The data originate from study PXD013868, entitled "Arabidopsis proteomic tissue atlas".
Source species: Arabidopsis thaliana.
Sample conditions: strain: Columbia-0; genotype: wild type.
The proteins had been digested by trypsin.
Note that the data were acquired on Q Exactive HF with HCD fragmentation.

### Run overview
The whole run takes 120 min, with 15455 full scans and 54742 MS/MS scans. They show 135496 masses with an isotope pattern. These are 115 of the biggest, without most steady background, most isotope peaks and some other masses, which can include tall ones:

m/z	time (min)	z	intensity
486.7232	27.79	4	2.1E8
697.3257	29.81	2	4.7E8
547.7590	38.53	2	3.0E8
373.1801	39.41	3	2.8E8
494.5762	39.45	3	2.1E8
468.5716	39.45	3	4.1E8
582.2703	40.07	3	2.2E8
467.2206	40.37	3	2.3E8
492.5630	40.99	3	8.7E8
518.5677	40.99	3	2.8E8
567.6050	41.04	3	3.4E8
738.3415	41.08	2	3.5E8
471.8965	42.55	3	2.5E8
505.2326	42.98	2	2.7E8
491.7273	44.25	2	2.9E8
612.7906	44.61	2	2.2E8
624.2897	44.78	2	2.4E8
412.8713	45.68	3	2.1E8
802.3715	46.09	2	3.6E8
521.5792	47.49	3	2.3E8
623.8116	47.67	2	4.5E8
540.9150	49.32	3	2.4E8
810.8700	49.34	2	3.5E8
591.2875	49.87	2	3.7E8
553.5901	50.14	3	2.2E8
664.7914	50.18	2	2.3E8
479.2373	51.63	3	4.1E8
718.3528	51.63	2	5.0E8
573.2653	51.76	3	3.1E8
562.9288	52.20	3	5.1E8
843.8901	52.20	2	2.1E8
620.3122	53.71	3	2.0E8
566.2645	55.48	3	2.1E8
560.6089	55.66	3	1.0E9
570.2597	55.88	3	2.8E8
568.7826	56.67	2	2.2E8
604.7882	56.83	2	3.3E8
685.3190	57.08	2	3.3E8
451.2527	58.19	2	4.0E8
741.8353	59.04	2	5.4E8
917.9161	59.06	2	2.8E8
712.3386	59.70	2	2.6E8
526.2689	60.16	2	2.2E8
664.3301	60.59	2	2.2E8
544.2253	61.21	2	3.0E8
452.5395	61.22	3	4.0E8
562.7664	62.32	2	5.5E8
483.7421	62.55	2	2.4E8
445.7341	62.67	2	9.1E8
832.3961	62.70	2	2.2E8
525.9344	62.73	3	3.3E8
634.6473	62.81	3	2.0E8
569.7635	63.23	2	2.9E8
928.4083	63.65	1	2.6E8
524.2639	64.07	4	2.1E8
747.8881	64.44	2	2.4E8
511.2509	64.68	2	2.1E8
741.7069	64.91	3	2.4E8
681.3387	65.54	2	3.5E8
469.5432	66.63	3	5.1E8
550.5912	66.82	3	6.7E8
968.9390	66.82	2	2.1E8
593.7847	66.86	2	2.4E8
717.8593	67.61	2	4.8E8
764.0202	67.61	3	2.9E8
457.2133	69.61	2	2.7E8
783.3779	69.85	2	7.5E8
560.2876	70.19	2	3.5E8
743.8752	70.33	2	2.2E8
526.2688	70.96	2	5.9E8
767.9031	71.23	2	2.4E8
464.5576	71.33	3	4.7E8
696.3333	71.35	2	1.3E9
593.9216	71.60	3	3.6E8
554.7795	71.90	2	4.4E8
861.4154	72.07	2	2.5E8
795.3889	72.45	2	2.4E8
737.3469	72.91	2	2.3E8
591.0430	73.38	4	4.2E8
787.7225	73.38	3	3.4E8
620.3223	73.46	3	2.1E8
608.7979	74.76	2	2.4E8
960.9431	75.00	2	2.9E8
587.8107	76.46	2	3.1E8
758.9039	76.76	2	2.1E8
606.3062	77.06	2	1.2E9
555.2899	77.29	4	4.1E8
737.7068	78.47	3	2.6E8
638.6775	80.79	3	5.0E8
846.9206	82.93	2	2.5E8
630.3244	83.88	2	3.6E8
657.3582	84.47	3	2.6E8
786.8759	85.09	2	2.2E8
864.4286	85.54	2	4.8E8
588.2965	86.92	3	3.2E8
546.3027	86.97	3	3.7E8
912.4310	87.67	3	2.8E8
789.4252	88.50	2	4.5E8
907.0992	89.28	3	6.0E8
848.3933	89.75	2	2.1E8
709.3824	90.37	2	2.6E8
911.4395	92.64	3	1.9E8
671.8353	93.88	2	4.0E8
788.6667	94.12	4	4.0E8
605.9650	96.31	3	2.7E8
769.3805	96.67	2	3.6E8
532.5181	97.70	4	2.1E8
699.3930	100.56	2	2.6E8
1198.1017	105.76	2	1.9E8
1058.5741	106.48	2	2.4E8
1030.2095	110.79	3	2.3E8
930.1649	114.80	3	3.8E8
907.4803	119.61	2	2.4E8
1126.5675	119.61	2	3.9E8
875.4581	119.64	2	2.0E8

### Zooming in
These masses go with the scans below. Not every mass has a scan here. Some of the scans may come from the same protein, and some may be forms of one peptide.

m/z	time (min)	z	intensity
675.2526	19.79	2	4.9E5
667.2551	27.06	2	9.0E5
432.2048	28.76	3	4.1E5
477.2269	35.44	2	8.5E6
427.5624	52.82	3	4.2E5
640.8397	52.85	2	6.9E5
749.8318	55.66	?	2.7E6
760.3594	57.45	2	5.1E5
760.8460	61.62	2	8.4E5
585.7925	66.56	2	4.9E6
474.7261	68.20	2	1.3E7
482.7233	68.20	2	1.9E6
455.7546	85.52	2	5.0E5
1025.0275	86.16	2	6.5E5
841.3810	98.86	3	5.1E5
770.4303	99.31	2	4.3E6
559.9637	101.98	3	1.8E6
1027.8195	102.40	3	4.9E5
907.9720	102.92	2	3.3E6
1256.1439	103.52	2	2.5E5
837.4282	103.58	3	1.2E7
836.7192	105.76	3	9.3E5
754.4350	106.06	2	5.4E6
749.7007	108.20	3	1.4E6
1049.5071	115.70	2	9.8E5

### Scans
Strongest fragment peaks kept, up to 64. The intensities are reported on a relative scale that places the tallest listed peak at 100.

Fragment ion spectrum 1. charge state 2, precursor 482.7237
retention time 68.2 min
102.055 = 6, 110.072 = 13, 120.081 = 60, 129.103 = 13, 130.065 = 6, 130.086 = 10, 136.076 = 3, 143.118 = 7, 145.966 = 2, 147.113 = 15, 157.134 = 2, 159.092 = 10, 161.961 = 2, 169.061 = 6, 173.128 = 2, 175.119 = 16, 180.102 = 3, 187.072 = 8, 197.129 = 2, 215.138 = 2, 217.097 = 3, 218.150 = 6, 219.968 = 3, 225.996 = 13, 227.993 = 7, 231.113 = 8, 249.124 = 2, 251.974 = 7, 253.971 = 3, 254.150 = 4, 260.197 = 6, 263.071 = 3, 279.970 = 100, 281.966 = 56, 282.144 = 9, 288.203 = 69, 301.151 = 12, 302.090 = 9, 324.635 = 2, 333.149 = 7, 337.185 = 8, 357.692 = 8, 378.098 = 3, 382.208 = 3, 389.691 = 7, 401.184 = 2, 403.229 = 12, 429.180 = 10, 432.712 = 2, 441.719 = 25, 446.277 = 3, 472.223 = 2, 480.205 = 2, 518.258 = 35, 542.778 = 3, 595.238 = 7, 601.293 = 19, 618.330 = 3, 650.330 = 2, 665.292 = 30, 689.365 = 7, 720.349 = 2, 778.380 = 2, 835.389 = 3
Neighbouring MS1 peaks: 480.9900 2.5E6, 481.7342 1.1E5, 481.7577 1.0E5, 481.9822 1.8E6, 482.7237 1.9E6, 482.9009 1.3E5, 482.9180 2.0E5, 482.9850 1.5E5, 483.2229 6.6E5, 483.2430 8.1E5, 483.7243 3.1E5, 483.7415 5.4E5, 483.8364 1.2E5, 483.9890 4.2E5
Candidate: EGLM[Oxidation]DDLR, probability 0.99
Assigned peaks: a1 102.055 | b2-H2O 169.061 | y1 175.119 | b2 187.072 | b3-H2O 282.144 | y2 288.203 | y5-CH4SO++ 301.151 | y5-NH3++ 324.635 | y5++ 333.149 | y6-CH4SO++ 357.692 | internal M[Oxidation]DD 378.098 | y6++ 389.691 | y3 403.229 | b4-H2O 429.180 | y4 518.258 | y5-CH4SO 601.293 | y5 665.292 | y6 778.380 | y7 835.389

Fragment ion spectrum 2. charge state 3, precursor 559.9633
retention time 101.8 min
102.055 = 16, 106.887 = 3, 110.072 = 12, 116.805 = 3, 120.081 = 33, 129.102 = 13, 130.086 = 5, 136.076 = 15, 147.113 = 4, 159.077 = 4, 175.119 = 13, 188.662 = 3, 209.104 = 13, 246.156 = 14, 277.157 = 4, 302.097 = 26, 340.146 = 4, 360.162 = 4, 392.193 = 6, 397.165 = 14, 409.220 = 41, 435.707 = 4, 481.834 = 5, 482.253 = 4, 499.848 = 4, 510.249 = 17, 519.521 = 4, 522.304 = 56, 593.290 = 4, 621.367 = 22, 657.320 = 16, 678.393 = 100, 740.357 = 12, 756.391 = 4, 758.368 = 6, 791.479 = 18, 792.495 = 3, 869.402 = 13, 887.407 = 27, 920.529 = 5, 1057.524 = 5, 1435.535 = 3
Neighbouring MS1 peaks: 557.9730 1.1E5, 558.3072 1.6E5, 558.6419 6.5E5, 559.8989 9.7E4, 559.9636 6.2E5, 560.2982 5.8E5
Candidate: AHMGIFTELGVLYAR, probability 0.99
Assigned peaks: E immonium 102.055 | H immonium 110.072 | F immonium 120.081 | Y immonium 136.076 | y1 175.119 | b2 209.104 | y2 246.156 | internal LY 277.157 | b3 340.146 | y3-NH3 392.193 | b4 397.165 | y3 409.220 | a5 482.253 | b5 510.249 | y4 522.304 | y5 621.367 | b6 657.320 | y6 678.393 | b7-H2O 740.357 | b7 758.368 | y7 791.479 | b8-H2O 869.402 | b8 887.407 | y8 920.529 | b10 1057.524

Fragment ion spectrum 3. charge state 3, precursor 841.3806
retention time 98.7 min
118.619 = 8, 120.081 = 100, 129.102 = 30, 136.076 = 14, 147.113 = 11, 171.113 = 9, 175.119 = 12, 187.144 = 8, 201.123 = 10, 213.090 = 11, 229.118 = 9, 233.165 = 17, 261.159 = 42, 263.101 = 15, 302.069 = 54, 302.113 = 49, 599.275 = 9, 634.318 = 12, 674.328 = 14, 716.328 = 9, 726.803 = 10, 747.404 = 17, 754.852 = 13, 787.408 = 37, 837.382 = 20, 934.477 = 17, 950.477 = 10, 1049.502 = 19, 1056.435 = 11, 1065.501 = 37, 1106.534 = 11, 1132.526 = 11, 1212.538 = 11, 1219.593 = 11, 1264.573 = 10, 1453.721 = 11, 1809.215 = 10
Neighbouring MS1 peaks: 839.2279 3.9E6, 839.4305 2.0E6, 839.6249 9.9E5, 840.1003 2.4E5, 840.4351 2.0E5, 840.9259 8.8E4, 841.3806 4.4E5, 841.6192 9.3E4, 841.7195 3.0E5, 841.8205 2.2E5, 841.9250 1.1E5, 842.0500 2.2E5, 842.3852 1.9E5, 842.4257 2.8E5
Candidate: RAPDFSLFDTC[Carbamidomethyl]FDLSNM[Oxidation]NEVK, probability 0.90
Assigned peaks: F immonium 120.081 | y1-H2O 129.102 | y1 147.113 | internal SL 201.123 | internal DL 229.118 | internal LF-CO 233.165 | internal LF 261.159 | internal DF 263.101 | b6 674.328 | b7 787.408 | y7 837.382 | b8 934.477 | y8 950.477 | b9 1049.502 | y9 1065.501 | b10-H2O 1132.526 | y10 1212.538

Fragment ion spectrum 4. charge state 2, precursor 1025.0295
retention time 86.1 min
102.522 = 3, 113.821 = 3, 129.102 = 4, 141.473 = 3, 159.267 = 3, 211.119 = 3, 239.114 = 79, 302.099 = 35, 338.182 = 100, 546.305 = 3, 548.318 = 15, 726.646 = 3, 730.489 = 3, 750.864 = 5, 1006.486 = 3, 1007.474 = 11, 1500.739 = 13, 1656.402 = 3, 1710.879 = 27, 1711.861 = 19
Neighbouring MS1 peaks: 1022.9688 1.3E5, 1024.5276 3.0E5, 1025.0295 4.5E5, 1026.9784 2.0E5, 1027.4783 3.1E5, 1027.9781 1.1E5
Candidate: THVPIPNDGTDVWEINLK as its M+1 isotope, probability 0.60
Assigned peaks: y1-H2O 129.102 | a2 211.119 | b2 239.114 | b3 338.182 | b5 548.318 | y13++ 750.864 | y13 1500.739 | y15 1710.879

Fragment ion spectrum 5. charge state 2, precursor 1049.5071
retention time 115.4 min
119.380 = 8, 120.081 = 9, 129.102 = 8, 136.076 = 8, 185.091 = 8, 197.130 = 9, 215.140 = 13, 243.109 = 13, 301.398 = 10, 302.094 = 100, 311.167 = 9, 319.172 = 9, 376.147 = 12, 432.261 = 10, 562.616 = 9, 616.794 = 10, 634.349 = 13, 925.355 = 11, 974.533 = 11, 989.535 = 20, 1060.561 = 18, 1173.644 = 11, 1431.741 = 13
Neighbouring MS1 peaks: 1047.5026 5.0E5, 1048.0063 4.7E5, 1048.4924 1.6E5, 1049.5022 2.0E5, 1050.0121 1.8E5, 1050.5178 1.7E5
Candidate: SPYDGFEELAQQVTTLSGR, probability 0.90
Assigned peaks: F immonium 120.081 | Y immonium 136.076 | b2 185.091 | y3 319.172 | internal PYD 376.147 | y4 432.261 | y6 634.349 | b8 925.355 | y9 989.535 | y10 1060.561 | y11 1173.644 | y13 1431.741

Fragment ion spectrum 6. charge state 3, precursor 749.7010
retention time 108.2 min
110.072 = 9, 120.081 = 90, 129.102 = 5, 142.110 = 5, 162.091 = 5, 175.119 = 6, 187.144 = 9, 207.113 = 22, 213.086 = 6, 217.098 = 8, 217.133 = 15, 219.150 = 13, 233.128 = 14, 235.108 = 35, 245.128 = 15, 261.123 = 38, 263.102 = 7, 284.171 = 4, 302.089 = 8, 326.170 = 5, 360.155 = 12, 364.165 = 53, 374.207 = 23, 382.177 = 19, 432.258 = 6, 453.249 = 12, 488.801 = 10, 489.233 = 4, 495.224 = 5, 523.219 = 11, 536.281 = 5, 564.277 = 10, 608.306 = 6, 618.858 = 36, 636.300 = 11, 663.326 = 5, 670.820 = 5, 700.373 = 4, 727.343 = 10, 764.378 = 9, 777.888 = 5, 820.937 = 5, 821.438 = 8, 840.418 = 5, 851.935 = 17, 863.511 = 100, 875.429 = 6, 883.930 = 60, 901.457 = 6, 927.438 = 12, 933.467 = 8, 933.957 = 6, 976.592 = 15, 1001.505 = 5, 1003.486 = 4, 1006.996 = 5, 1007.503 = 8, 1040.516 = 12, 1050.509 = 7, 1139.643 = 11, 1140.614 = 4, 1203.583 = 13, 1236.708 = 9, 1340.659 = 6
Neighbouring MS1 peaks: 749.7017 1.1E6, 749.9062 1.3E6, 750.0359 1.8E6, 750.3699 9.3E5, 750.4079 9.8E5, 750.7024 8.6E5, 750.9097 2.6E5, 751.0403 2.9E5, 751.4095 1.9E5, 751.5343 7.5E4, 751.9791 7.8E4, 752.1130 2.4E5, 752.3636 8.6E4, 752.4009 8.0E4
Candidate: FSFVPDLTHYLYTNNM[Oxidation]LR, probability 0.99
Assigned peaks: H immonium 110.072 | F immonium 120.081 | y1 175.119 | a2 207.113 | internal PD 213.086 | b2-H2O 217.098 | b2 235.108 | internal PDL 326.170 | b3-H2O 364.165 | b3 382.177 | internal PDLTH 564.277 | y5 663.326 | y10++ 670.820 | y6-CH4SO 700.373 | internal PDLTHY 727.343 | y6 764.378 | y12++ 777.888 | y14-CH4SO++ 851.935 | y14-NH3++ 875.429 | y14++ 883.930 | y7 927.438 | y15++ 933.467 | y16++ 1006.996 | y16++ iso1 1007.503 | y8 1040.516 | y17++ 1050.509 | y9 1203.583 | y10 1340.659
Further peaks fit a co-eluting peptide: DFPYLPVLEHLR (2+), giving b2 263.102 | b3 360.155 | b4 523.219 | b5 636.300 | y7 863.511 | y8 976.592 | y10 1236.708

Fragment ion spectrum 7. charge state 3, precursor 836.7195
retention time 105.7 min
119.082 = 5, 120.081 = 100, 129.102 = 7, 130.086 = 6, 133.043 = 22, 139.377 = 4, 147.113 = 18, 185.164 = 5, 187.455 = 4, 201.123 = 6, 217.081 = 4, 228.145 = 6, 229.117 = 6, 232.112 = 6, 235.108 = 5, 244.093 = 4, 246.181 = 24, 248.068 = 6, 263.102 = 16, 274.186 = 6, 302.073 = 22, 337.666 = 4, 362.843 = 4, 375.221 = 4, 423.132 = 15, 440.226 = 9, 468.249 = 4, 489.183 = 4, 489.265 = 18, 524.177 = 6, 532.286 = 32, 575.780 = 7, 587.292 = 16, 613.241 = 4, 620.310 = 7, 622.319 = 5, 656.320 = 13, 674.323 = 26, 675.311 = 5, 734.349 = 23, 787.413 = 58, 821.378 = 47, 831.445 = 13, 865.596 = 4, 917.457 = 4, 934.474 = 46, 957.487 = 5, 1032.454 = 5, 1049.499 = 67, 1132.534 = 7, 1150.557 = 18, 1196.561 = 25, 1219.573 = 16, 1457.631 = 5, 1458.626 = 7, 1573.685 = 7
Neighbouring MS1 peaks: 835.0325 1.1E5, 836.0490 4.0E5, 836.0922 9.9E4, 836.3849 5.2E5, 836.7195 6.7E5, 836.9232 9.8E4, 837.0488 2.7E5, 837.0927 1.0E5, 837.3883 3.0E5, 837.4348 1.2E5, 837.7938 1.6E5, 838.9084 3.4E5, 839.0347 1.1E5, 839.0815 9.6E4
Candidate: RAPDFSLFDTC[Carbamidomethyl]FDLSNMNEVK as its M+2 isotope, probability 0.99
Assigned peaks: F immonium 120.081 | y1-H2O 129.102 | y1-NH3 130.086 | C(cam) immonium 133.043 | y1 147.113 | internal SL 201.123 | internal DT 217.081 | b2 228.145 | internal DL 229.117 | internal FS 235.108 | internal NE 244.093 | y2 246.181 | internal DF 263.102 | b6++ 337.666 | y3 375.221 | internal C[Carbamidomethyl]FD 423.132 | b4 440.226 | y4 489.265 | internal FDTC[Carbamidomethyl] 524.177 | b10++ 575.780 | b5 587.292 | y5 620.310 | b6-H2O 656.320 | b6 674.323 | y6 734.349 | b7 787.413 | y7 821.378 | b8-NH3 917.457 | b8 934.474 | y9-NH3 1032.454 | b9 1049.499 | b10-H2O 1132.534 | b10 1150.557 | y10 1196.561

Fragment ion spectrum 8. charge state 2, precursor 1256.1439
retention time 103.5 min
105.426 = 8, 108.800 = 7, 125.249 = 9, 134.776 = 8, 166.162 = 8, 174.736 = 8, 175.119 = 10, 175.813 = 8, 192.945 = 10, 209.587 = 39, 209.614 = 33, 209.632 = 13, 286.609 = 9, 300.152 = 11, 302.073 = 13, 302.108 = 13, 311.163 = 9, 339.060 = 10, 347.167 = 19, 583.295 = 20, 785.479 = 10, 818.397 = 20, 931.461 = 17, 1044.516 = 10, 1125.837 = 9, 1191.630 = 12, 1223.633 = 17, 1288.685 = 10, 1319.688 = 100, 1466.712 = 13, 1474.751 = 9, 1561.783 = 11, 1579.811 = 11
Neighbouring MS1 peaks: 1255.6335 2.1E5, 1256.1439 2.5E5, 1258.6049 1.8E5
Candidate: LGEIEEFILM[Oxidation]PNVANLQHVGDR as its M+1 isotope, probability 0.90
Assigned peaks: y1 175.119 | b3 300.152 | y3 347.167 | y5 583.295 | b7 818.397 | b8 931.461 | precursor-CH4SO++ 1223.633 | y12 1319.688 | y13 1466.712 | y14-H2O 1561.783 | y14 1579.811

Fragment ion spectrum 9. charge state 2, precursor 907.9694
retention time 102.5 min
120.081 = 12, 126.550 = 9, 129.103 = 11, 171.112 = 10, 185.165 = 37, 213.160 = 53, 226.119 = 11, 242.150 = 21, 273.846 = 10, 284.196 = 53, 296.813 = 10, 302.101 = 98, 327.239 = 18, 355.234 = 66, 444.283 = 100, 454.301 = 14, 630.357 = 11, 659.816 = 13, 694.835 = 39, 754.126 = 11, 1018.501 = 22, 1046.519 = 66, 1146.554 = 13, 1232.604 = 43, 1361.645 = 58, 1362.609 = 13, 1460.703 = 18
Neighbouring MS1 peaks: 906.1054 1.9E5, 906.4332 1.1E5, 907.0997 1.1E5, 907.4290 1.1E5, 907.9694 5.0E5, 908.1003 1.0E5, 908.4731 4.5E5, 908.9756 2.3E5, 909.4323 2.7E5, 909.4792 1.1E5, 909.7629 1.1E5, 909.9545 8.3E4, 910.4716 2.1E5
Candidate: LVAAVEDVC[Carbamidomethyl]DLWPTVK, probability 0.99
Assigned peaks: y1-H2O 129.103 | internal VA 171.112 | a2 185.165 | b2 213.160 | internal VAA 242.150 | b3 284.196 | a4 327.239 | b4 355.234 | y4 444.283 | b5 454.301 | y5 630.357 | y8 1018.501 | y10 1232.604 | y11 1361.645 | y12 1460.703

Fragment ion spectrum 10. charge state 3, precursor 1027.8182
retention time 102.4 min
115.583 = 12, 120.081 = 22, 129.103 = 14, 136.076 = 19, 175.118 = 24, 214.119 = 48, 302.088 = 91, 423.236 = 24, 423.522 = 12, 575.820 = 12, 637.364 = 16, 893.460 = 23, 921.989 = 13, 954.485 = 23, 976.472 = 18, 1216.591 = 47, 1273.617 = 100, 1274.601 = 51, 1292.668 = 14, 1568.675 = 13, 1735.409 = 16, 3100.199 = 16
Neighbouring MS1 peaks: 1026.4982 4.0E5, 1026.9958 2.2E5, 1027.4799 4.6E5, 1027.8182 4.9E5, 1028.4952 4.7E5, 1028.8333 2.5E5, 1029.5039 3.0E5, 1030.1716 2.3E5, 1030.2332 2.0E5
Candidate: KTC[Carbamidomethyl]LYQVSYGDGSFTVGDFSTETLTFR as its M+2 isotope, probability 0.90
Assigned peaks: F immonium 120.081 | Y immonium 136.076 | y1 175.118 | y3 423.236 | y5 637.364 | b7 893.460 | y8 954.485 | y10 1216.591 | y11 1273.617

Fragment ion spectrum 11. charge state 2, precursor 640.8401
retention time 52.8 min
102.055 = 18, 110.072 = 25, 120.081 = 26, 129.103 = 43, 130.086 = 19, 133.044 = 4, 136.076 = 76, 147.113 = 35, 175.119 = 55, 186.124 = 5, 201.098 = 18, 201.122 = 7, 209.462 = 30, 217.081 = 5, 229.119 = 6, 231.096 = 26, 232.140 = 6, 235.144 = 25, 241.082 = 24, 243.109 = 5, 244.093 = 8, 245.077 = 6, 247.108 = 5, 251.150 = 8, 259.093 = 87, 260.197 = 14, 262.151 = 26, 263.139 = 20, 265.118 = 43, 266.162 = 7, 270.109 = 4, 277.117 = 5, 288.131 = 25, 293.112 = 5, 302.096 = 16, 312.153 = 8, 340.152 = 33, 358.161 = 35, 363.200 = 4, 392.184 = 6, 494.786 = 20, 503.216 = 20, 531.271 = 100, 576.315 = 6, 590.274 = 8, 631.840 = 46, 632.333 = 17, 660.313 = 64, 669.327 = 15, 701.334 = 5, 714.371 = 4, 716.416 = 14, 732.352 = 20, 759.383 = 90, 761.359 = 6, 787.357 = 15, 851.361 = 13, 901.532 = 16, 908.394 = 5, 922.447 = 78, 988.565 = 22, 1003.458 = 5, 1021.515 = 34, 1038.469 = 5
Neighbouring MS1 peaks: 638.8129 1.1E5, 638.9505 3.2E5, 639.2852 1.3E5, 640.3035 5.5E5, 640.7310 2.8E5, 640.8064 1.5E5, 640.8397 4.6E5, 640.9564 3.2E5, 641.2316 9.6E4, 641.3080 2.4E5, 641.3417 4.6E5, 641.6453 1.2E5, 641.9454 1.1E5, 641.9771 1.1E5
Candidate: EYSGKVDELIK, probability 0.99
Assigned peaks: a1 102.055 | y1-H2O 129.103 | y1-NH3 130.086 | Y immonium 136.076 | y1 147.113 | y2 260.197 | a2 265.118 | b2 293.112 | y9++ 494.786 | y10++ 576.315 | y6 716.416 | y8 901.532 | b8 908.394 | y9 988.565
Further peaks fit a co-eluting peptide: EEVYVEPQMR (2+), giving y1 175.119 | b2 259.093 | b3 358.161 | y4 531.271 | y5 660.313 | y6 759.383 | y7 922.447 | y8 1021.515

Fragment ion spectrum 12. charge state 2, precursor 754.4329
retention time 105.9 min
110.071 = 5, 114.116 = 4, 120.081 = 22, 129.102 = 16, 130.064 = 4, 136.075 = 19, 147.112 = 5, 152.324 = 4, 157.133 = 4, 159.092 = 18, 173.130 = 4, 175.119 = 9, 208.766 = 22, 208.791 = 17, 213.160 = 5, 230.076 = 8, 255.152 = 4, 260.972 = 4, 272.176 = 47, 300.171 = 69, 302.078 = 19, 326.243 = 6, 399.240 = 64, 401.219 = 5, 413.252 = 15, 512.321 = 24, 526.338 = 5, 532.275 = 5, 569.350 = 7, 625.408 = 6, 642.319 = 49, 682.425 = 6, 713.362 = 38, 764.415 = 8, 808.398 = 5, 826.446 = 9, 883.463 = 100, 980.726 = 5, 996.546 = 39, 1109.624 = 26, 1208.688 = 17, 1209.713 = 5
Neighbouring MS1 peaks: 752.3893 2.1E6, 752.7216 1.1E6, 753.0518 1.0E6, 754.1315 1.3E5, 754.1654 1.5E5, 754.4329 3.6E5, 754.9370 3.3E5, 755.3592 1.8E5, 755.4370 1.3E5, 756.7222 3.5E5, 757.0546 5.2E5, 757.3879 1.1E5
Candidate: WLVLIGIAPGSPER, probability 0.99
Assigned peaks: W immonium 159.092 | y1 175.119 | internal LV 213.160 | a2 272.176 | b2 300.171 | internal LVL 326.243 | b3 399.240 | y3 401.219 | b4 512.321 | b5 625.408 | y6 642.319 | b6 682.425 | y7 713.362 | y8 826.446 | y9 883.463 | y10 996.546 | y11 1109.624 | y12 1208.688

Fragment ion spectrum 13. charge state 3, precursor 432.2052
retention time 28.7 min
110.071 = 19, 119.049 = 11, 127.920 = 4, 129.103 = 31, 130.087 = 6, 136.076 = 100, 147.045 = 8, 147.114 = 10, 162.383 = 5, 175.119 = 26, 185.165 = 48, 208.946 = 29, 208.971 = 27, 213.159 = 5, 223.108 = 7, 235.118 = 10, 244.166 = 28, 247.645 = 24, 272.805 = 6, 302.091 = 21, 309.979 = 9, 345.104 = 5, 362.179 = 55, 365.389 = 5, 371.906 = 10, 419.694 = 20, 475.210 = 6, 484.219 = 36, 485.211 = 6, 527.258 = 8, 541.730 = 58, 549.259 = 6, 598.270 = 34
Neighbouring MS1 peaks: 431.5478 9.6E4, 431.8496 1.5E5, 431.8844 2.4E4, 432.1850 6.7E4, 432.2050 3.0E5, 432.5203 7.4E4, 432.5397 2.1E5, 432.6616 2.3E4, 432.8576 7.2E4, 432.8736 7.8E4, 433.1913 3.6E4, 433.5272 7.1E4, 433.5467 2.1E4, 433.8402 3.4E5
Candidate: VLDEN[Deamidated]NDYRR, probability 0.90; alternatively VLDENN[Deamidated]DYRR, probability 0.05
The doubt is over which residue is modified.
Assigned peaks for the leading candidate: Y immonium 136.076 | y1 175.119 | a2 185.165 | b2 213.159 | y3++ 247.645 | internal N[Deamidated]ND 345.104 | y5++ 362.179 | y6++ 419.694 | y7-H2O++ 475.210 | y7++ 484.219 | y8++ 541.730 | y9++ 598.270

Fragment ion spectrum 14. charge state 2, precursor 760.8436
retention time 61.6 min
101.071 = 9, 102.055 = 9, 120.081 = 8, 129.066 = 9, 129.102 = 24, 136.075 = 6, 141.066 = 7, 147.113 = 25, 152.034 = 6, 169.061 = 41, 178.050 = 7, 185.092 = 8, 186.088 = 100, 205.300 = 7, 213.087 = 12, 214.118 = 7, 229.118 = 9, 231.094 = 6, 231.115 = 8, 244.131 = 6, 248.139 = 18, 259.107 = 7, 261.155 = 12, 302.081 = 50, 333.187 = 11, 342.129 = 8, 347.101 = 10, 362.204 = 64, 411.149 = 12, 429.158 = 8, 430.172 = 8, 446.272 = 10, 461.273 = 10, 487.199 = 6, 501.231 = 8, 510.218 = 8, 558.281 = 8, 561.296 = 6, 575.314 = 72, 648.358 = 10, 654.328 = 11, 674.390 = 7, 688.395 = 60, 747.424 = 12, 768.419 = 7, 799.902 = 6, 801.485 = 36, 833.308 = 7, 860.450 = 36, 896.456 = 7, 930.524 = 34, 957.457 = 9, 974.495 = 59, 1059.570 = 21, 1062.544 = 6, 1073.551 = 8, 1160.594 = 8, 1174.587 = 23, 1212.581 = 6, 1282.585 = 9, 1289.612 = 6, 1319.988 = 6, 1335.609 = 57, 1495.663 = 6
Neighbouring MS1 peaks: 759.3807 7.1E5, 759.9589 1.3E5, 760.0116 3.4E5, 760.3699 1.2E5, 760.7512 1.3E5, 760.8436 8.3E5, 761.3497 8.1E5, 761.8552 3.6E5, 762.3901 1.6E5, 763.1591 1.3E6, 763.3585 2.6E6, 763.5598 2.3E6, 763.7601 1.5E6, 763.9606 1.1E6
Candidate: GQC[Carbamidomethyl]DEELINVTNK as its M+1 isotope, probability 0.35; alternatively GQ[Deamidated]C[Carbamidomethyl]DEELINVTNK, probability 0.30
A deamidated peptide is hard to tell from a heavier isotope of the unmodified one.
Assigned peaks for the leading candidate: Q immonium 101.071 | E immonium 102.055 | y1-H2O 129.102 | y1 147.113 | b2-NH3 169.061 | b2 186.088 | internal NV 214.118 | y2-NH3 244.131 | y2 261.155 | y3 362.204 | y4 461.273 | y5 575.314 | y6 688.395 | y7 801.485 | y8 930.524 | y9 1059.570 | y10 1174.587

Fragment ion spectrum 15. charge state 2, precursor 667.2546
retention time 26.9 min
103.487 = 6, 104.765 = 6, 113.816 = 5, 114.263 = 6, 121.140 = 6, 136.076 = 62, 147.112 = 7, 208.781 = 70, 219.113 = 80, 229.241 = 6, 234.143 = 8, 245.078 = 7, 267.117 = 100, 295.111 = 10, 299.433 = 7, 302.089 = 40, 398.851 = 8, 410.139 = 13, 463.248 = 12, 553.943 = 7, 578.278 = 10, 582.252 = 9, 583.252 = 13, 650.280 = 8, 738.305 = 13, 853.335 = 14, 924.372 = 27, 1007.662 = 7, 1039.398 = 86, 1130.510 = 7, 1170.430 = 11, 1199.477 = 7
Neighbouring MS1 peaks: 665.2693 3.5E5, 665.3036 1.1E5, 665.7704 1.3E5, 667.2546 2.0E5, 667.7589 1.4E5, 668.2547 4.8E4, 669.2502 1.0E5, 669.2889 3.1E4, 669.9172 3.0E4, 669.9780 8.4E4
Candidate: YMDADC[Carbamidomethyl]DTGASK, probability 0.99
Assigned peaks: Y immonium 136.076 | y1 147.112 | y2 234.143 | a2 267.117 | b2 295.111 | b3 410.139 | y5 463.248 | y6 578.278 | y7 738.305 | y8 853.335 | y9 924.372 | y10 1039.398 | y11 1170.430

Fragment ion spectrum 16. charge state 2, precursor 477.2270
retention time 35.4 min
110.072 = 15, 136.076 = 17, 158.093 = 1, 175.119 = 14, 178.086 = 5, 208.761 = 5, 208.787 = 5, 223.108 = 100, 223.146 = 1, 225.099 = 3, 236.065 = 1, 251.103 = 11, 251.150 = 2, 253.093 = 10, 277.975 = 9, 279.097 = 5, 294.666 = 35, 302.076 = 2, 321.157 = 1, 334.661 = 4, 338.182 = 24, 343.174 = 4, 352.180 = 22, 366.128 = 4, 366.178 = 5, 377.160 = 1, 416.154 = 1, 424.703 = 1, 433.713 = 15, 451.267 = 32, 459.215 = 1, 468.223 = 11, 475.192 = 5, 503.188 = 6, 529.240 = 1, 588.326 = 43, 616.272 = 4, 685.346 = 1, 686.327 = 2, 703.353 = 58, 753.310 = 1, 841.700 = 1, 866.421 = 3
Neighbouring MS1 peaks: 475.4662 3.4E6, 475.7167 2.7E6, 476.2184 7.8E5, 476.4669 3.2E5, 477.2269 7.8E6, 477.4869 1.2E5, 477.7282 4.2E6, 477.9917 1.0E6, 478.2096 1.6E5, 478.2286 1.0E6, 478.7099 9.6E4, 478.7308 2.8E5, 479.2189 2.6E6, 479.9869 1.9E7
Candidate: SYDHLYR, probability 0.99
Assigned peaks: H immonium 110.072 | Y immonium 136.076 | y1-NH3 158.093 | y1 175.119 | a2 223.108 | internal DH-CO 225.099 | b2 251.103 | internal HL 251.150 | internal DH 253.093 | internal YD 279.097 | y4++ 294.666 | y2-NH3 321.157 | y2 338.182 | y5-H2O++ 343.174 | y5++ 352.180 | b3 366.128 | internal DHL 366.178 | internal YDH 416.154 | y6-H2O++ 424.703 | y6++ 433.713 | y3 451.267 | precursor-H2O++ 468.223 | a4 475.192 | b4 503.188 | internal YDHL 529.240 | y4 588.326 | b5 616.272 | y5-H2O 685.346 | y5-NH3 686.327 | y5 703.353 | y6 866.421

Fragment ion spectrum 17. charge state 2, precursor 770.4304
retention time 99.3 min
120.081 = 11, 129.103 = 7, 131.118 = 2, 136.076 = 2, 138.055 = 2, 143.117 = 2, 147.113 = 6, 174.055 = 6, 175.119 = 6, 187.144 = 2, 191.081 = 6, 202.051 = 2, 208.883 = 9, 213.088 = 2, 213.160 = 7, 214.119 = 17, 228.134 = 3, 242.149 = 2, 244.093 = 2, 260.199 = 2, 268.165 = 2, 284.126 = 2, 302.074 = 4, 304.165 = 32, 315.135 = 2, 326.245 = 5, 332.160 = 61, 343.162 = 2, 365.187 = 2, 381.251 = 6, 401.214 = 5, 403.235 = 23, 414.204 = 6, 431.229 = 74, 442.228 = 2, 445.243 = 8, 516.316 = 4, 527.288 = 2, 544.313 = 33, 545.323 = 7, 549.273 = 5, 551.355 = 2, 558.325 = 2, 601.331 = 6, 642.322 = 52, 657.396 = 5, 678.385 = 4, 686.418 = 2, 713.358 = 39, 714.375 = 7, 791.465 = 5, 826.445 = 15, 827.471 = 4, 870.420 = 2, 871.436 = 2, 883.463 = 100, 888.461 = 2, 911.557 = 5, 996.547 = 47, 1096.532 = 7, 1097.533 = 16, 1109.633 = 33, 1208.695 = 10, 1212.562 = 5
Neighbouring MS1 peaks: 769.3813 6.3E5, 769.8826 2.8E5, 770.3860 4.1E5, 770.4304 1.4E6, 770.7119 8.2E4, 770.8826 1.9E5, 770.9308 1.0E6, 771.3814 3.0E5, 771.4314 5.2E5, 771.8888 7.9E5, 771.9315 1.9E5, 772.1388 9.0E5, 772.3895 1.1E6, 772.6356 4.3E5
Relative to scan 12, this peptide measures about 31.99 Da heavier. The peaks in common include scan 12's y3, y6, y7, y8, y9, y10, y11 and y12. Shifted by that mass: scan 12's b2 to 332.160, b3 to 431.229, b4 to 544.313, b5 to 657.396.
Candidate: W[Dioxidation]LVLIGIAPGSPER, probability 0.90
Assigned peaks: y1 175.119 | a1 191.081 | internal LV 213.160 | internal GIA 242.149 | y2 304.165 | internal LVL 326.245 | b2 332.160 | y3 401.214 | a3 403.235 | b3 431.229 | a4 516.316 | b4 544.313 | y6 642.322 | b5 657.396 | y7 713.358 | y8 826.445 | y9 883.463 | y10 996.547 | y11 1109.633 | y12 1208.695

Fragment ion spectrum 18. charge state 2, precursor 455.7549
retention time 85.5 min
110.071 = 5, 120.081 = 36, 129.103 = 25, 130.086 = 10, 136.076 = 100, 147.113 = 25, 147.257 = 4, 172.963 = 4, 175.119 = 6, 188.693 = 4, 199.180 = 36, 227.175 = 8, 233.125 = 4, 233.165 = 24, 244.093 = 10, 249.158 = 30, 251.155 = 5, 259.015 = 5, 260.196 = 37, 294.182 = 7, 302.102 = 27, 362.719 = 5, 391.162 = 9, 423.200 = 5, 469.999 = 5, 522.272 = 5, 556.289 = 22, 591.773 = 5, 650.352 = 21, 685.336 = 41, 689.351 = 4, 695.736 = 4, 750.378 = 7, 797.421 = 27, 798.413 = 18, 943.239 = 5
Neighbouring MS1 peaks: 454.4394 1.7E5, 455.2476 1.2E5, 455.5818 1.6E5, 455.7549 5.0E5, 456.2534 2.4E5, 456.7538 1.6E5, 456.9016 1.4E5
Candidate: unidentified

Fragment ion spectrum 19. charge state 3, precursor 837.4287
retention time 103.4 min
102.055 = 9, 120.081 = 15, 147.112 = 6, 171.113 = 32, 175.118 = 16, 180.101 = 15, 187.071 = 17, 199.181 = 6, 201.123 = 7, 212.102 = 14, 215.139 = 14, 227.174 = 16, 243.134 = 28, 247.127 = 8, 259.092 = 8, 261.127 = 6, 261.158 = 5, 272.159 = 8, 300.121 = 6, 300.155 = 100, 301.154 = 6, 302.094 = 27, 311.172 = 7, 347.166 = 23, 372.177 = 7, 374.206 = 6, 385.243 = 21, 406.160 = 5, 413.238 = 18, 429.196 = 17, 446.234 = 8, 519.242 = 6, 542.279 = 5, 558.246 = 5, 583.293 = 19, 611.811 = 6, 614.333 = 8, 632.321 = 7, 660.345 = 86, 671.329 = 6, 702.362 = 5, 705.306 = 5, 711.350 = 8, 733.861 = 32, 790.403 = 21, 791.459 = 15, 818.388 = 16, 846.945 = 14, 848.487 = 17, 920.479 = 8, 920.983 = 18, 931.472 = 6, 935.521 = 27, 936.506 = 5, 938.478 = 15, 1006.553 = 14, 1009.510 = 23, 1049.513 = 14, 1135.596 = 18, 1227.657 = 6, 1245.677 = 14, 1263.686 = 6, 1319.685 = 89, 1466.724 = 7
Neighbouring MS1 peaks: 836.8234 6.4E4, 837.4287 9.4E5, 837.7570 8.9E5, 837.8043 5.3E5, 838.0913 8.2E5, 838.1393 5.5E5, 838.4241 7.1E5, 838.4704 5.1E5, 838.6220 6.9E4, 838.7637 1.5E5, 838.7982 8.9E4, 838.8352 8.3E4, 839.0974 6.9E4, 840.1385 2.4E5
Candidate: LGEIEEFILM[Oxidation]PNVANLQHVGDR, probability 0.99
Assigned peaks: E immonium 102.055 | F immonium 120.081 | b2 171.113 | y1 175.118 | internal GE 187.071 | internal PN 212.102 | internal EI-CO 215.139 | internal EI 243.134 | internal EE 259.092 | internal LM[Oxidation] 261.127 | internal FI 261.158 | a3 272.159 | b3 300.155 | internal PNV 311.172 | y3 347.166 | internal EIE 372.177 | a4 385.243 | internal EEF 406.160 | b4 413.238 | internal GEIE 429.196 | y4 446.234 | internal IEEF 519.242 | b5 542.279 | y5 583.293 | y11++ 611.811 | y12++ 660.345 | b6 671.329 | y6 711.350 | y13++ 733.861 | y14++ 790.403 | b7 818.388 | y15++ 846.945 | y16++ 920.479 | b8 931.472 | y8 938.478 | y9 1009.510 | y18++ 1049.513 | y12 1319.685 | y13 1466.724
Further peaks fit a co-eluting peptide: LLILEHGLEASSIEASGPYGTLLK (3+), giving y1 147.112 | b2 227.174 | y7 791.459 | y8 848.487 | y9 935.521 | y10 1006.553 | y11 1135.596 | b12 1263.686

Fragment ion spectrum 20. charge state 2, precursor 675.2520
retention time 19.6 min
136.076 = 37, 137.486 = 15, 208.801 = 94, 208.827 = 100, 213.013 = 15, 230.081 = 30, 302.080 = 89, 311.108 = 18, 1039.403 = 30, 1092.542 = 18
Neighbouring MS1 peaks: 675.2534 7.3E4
Candidate: YM[Oxidation]DADC[Carbamidomethyl]DTGASK, probability 0.60
Assigned peaks: Y immonium 136.076 | b2 311.108 | y10 1039.403

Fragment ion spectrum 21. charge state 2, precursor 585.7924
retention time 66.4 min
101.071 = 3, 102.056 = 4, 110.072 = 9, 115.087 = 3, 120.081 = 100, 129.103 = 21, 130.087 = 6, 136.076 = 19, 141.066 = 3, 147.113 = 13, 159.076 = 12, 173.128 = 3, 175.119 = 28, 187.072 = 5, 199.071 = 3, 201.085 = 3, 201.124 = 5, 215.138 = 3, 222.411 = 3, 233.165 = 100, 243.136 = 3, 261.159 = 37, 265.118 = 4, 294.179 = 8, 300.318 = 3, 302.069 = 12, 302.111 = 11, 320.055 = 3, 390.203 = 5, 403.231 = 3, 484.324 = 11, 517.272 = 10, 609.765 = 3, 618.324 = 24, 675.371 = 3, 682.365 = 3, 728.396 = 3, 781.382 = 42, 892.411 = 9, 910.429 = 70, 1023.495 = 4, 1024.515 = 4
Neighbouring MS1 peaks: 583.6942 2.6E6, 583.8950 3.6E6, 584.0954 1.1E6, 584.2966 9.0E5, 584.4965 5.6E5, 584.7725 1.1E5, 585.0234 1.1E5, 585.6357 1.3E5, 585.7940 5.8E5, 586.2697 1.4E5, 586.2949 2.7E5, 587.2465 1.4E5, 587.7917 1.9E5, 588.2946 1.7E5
Candidate: FLEYTNLDR, probability 0.99
Assigned peaks: E immonium 102.056 | F immonium 120.081 | Y immonium 136.076 | y1 175.119 | internal LE-CO 215.138 | a2 233.165 | internal LE 243.136 | b2 261.159 | internal YT 265.118 | b3 390.203 | y3 403.231 | y4 517.272 | y5 618.324 | y6 781.382 | y7-H2O 892.411 | y7 910.429 | y8 1023.495

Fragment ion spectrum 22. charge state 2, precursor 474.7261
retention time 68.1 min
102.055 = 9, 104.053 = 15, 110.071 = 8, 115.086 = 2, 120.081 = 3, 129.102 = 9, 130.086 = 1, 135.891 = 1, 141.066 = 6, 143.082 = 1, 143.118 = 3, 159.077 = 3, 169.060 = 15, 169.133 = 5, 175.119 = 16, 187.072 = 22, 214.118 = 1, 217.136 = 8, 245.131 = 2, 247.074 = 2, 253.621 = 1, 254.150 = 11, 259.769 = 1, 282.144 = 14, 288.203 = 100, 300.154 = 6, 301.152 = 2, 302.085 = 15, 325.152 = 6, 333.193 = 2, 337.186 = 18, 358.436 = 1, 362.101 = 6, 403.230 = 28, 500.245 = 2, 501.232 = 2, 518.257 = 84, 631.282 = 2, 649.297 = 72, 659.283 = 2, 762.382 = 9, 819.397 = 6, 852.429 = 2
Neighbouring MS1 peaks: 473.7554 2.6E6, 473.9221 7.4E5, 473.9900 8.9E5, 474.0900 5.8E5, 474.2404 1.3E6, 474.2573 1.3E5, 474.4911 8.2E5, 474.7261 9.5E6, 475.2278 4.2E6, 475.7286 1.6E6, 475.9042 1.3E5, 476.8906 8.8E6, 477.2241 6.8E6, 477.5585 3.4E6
Compared with scan 1, this peptide measures about 16.00 Da lighter. The peaks in common include scan 1's b2, y1, y2, y3 and y4. Moved by the same mass, divided by the ion's charge: scan 1's y5 to 649.297, y5++ to 325.152, y6 to 762.382, y7 to 819.397.
Candidate: EGLMDDLR, probability 0.99
Assigned peaks: a1 102.055 | M immonium 104.053 | a2 159.077 | b2-H2O 169.060 | y1 175.119 | b2 187.072 | internal LM-CO 217.136 | internal LM 245.131 | internal MD 247.074 | b3-H2O 282.144 | y2 288.203 | b3 300.154 | y5++ 325.152 | internal MDD 362.101 | y3 403.230 | y4-H2O 500.245 | y4-NH3 501.232 | y4 518.257 | y5-H2O 631.282 | y5 649.297 | y6 762.382 | y7 819.397

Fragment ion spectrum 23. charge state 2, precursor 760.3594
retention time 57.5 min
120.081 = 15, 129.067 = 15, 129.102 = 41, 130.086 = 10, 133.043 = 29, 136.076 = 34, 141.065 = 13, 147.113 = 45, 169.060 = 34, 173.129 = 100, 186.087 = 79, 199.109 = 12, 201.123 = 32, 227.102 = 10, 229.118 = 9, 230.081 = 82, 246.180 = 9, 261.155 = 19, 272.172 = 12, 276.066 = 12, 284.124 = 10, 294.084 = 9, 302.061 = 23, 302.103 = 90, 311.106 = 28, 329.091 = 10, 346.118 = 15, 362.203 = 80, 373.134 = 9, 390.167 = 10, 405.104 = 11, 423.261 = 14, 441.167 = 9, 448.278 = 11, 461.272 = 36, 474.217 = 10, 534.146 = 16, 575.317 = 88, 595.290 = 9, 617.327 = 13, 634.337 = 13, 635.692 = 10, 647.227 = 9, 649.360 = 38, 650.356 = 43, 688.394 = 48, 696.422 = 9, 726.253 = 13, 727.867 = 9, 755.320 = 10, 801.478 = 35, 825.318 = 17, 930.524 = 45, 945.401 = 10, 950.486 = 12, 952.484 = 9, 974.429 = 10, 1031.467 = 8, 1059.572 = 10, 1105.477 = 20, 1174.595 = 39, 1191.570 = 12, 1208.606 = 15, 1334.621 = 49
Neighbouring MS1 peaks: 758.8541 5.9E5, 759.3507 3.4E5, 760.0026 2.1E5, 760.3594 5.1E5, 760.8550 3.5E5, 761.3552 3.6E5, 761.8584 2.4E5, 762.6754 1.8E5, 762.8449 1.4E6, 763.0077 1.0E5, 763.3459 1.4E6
Candidate: GQC[Carbamidomethyl]DEELINVTNK, probability 0.99
Assigned peaks: y1-H2O 129.102 | y1-NH3 130.086 | C(cam) immonium 133.043 | y1 147.113 | b2-NH3 169.060 | internal VT-CO 173.129 | b2 186.087 | internal VT 201.123 | y2 261.155 | internal C[Carbamidomethyl]D 276.066 | b3-NH3 329.091 | b3 346.118 | y3 362.203 | internal C[Carbamidomethyl]DE 405.104 | y4 461.272 | internal C[Carbamidomethyl]DEE 534.146 | y5 575.317 | y6 688.394 | y7 801.478 | y8 930.524 | b8 945.401 | y9 1059.572 | y10 1174.595 | y11 1334.621

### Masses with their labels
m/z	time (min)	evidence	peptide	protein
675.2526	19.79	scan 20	YM[Oxidation]DADC[Carbamidomethyl]DTGASK (uncertain)	TRS130, if the peptide is right
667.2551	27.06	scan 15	YMDADC[Carbamidomethyl]DTGASK	TRS130
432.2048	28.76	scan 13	VLDEN[Deamidated]NDYRR (site uncertain)	CHC2
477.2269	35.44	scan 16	SYDHLYR	UPF2
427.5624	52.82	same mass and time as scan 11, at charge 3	EYSGKVDELIK	CHC2 (or a close relative)
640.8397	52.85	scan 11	EYSGKVDELIK	CHC2 (or a close relative)
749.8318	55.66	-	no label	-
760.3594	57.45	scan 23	GQC[Carbamidomethyl]DEELINVTNK	CHC2 (or a close relative)
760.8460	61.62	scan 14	GQC[Carbamidomethyl]DEELINVTNK as its M+1 isotope (only a guess)	CHC2 (or a close relative), if the peptide is right
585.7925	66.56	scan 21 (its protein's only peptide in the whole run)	FLEYTNLDR	Uncharacterized protein T31B5_60 (Q9LYV2) (rests on one peptide)
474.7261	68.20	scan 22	EGLMDDLR	UPF2
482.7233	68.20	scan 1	EGLM[Oxidation]DDLR	UPF2
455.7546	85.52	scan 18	no label	-
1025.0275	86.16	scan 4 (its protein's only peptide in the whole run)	THVPIPNDGTDVWEINLK as its M+1 isotope (uncertain)	STY46, if the peptide is right (rests on one peptide)
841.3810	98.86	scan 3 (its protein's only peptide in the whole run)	RAPDFSLFDTC[Carbamidomethyl]FDLSNM[Oxidation]NEVK	APF2 (rests on one peptide)
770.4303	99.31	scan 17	W[Dioxidation]LVLIGIAPGSPER	CHC2 (or a close relative)
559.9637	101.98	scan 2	AHMGIFTELGVLYAR	CHC2 (or a close relative)
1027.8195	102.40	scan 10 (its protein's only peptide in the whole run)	KTC[Carbamidomethyl]LYQVSYGDGSFTVGDFSTETLTFR as its M+2 isotope	APF2 (rests on one peptide)
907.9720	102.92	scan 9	LVAAVEDVC[Carbamidomethyl]DLWPTVK	TRS130
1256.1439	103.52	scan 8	LGEIEEFILM[Oxidation]PNVANLQHVGDR as its M+1 isotope	CHC2 (or a close relative)
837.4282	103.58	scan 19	LGEIEEFILM[Oxidation]PNVANLQHVGDR	CHC2 (or a close relative)
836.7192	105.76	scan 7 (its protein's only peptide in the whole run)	RAPDFSLFDTC[Carbamidomethyl]FDLSNMNEVK as its M+2 isotope	APF2 (rests on one peptide)
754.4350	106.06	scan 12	WLVLIGIAPGSPER	CHC2 (or a close relative)
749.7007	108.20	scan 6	FSFVPDLTHYLYTNNM[Oxidation]LR	CHC2
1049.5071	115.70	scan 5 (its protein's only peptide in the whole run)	SPYDGFEELAQQVTTLSGR	ADP-ribosyl cyclase/cyclic ADP-ribose hydrolase (A0A5S9X993) (rests on one peptide)

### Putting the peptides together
- Scans 1, 16 and 22: 2 peptides of Regulator of nonsense transcripts UPF2 (UPF2, F4IUX6). These scans cover residues 76-83 and 294-300 of its 1181 residues.
- Scans 2, 6, 8, 11, 12, 13, 17, 19 and 23: 7 peptides of Clathrin heavy chain 2 (CHC2, Q0WLB5). These scans cover residues 170-183, 795-812, 938-950, 973-982, 1197-1218, 1326-1340 and 1619-1629 of its 1703 residues. 5 of the peptides could also come from a close relative. Scan 14 may belong here too.
- Scans 3, 7 and 10: 2 peptides of Aspartyl protease family protein 2 (APF2, Q9LNJ3). These scans cover residues 215-241 and 394-414 of its 485 residues.
- Scans 9 and 15: 2 peptides of Trafficking protein particle complex II-specific subunit 130 homolog (TRS130, F4K0C4). These scans cover residues 18-33 and 881-892 of its 1259 residues. Scan 20 may belong here too.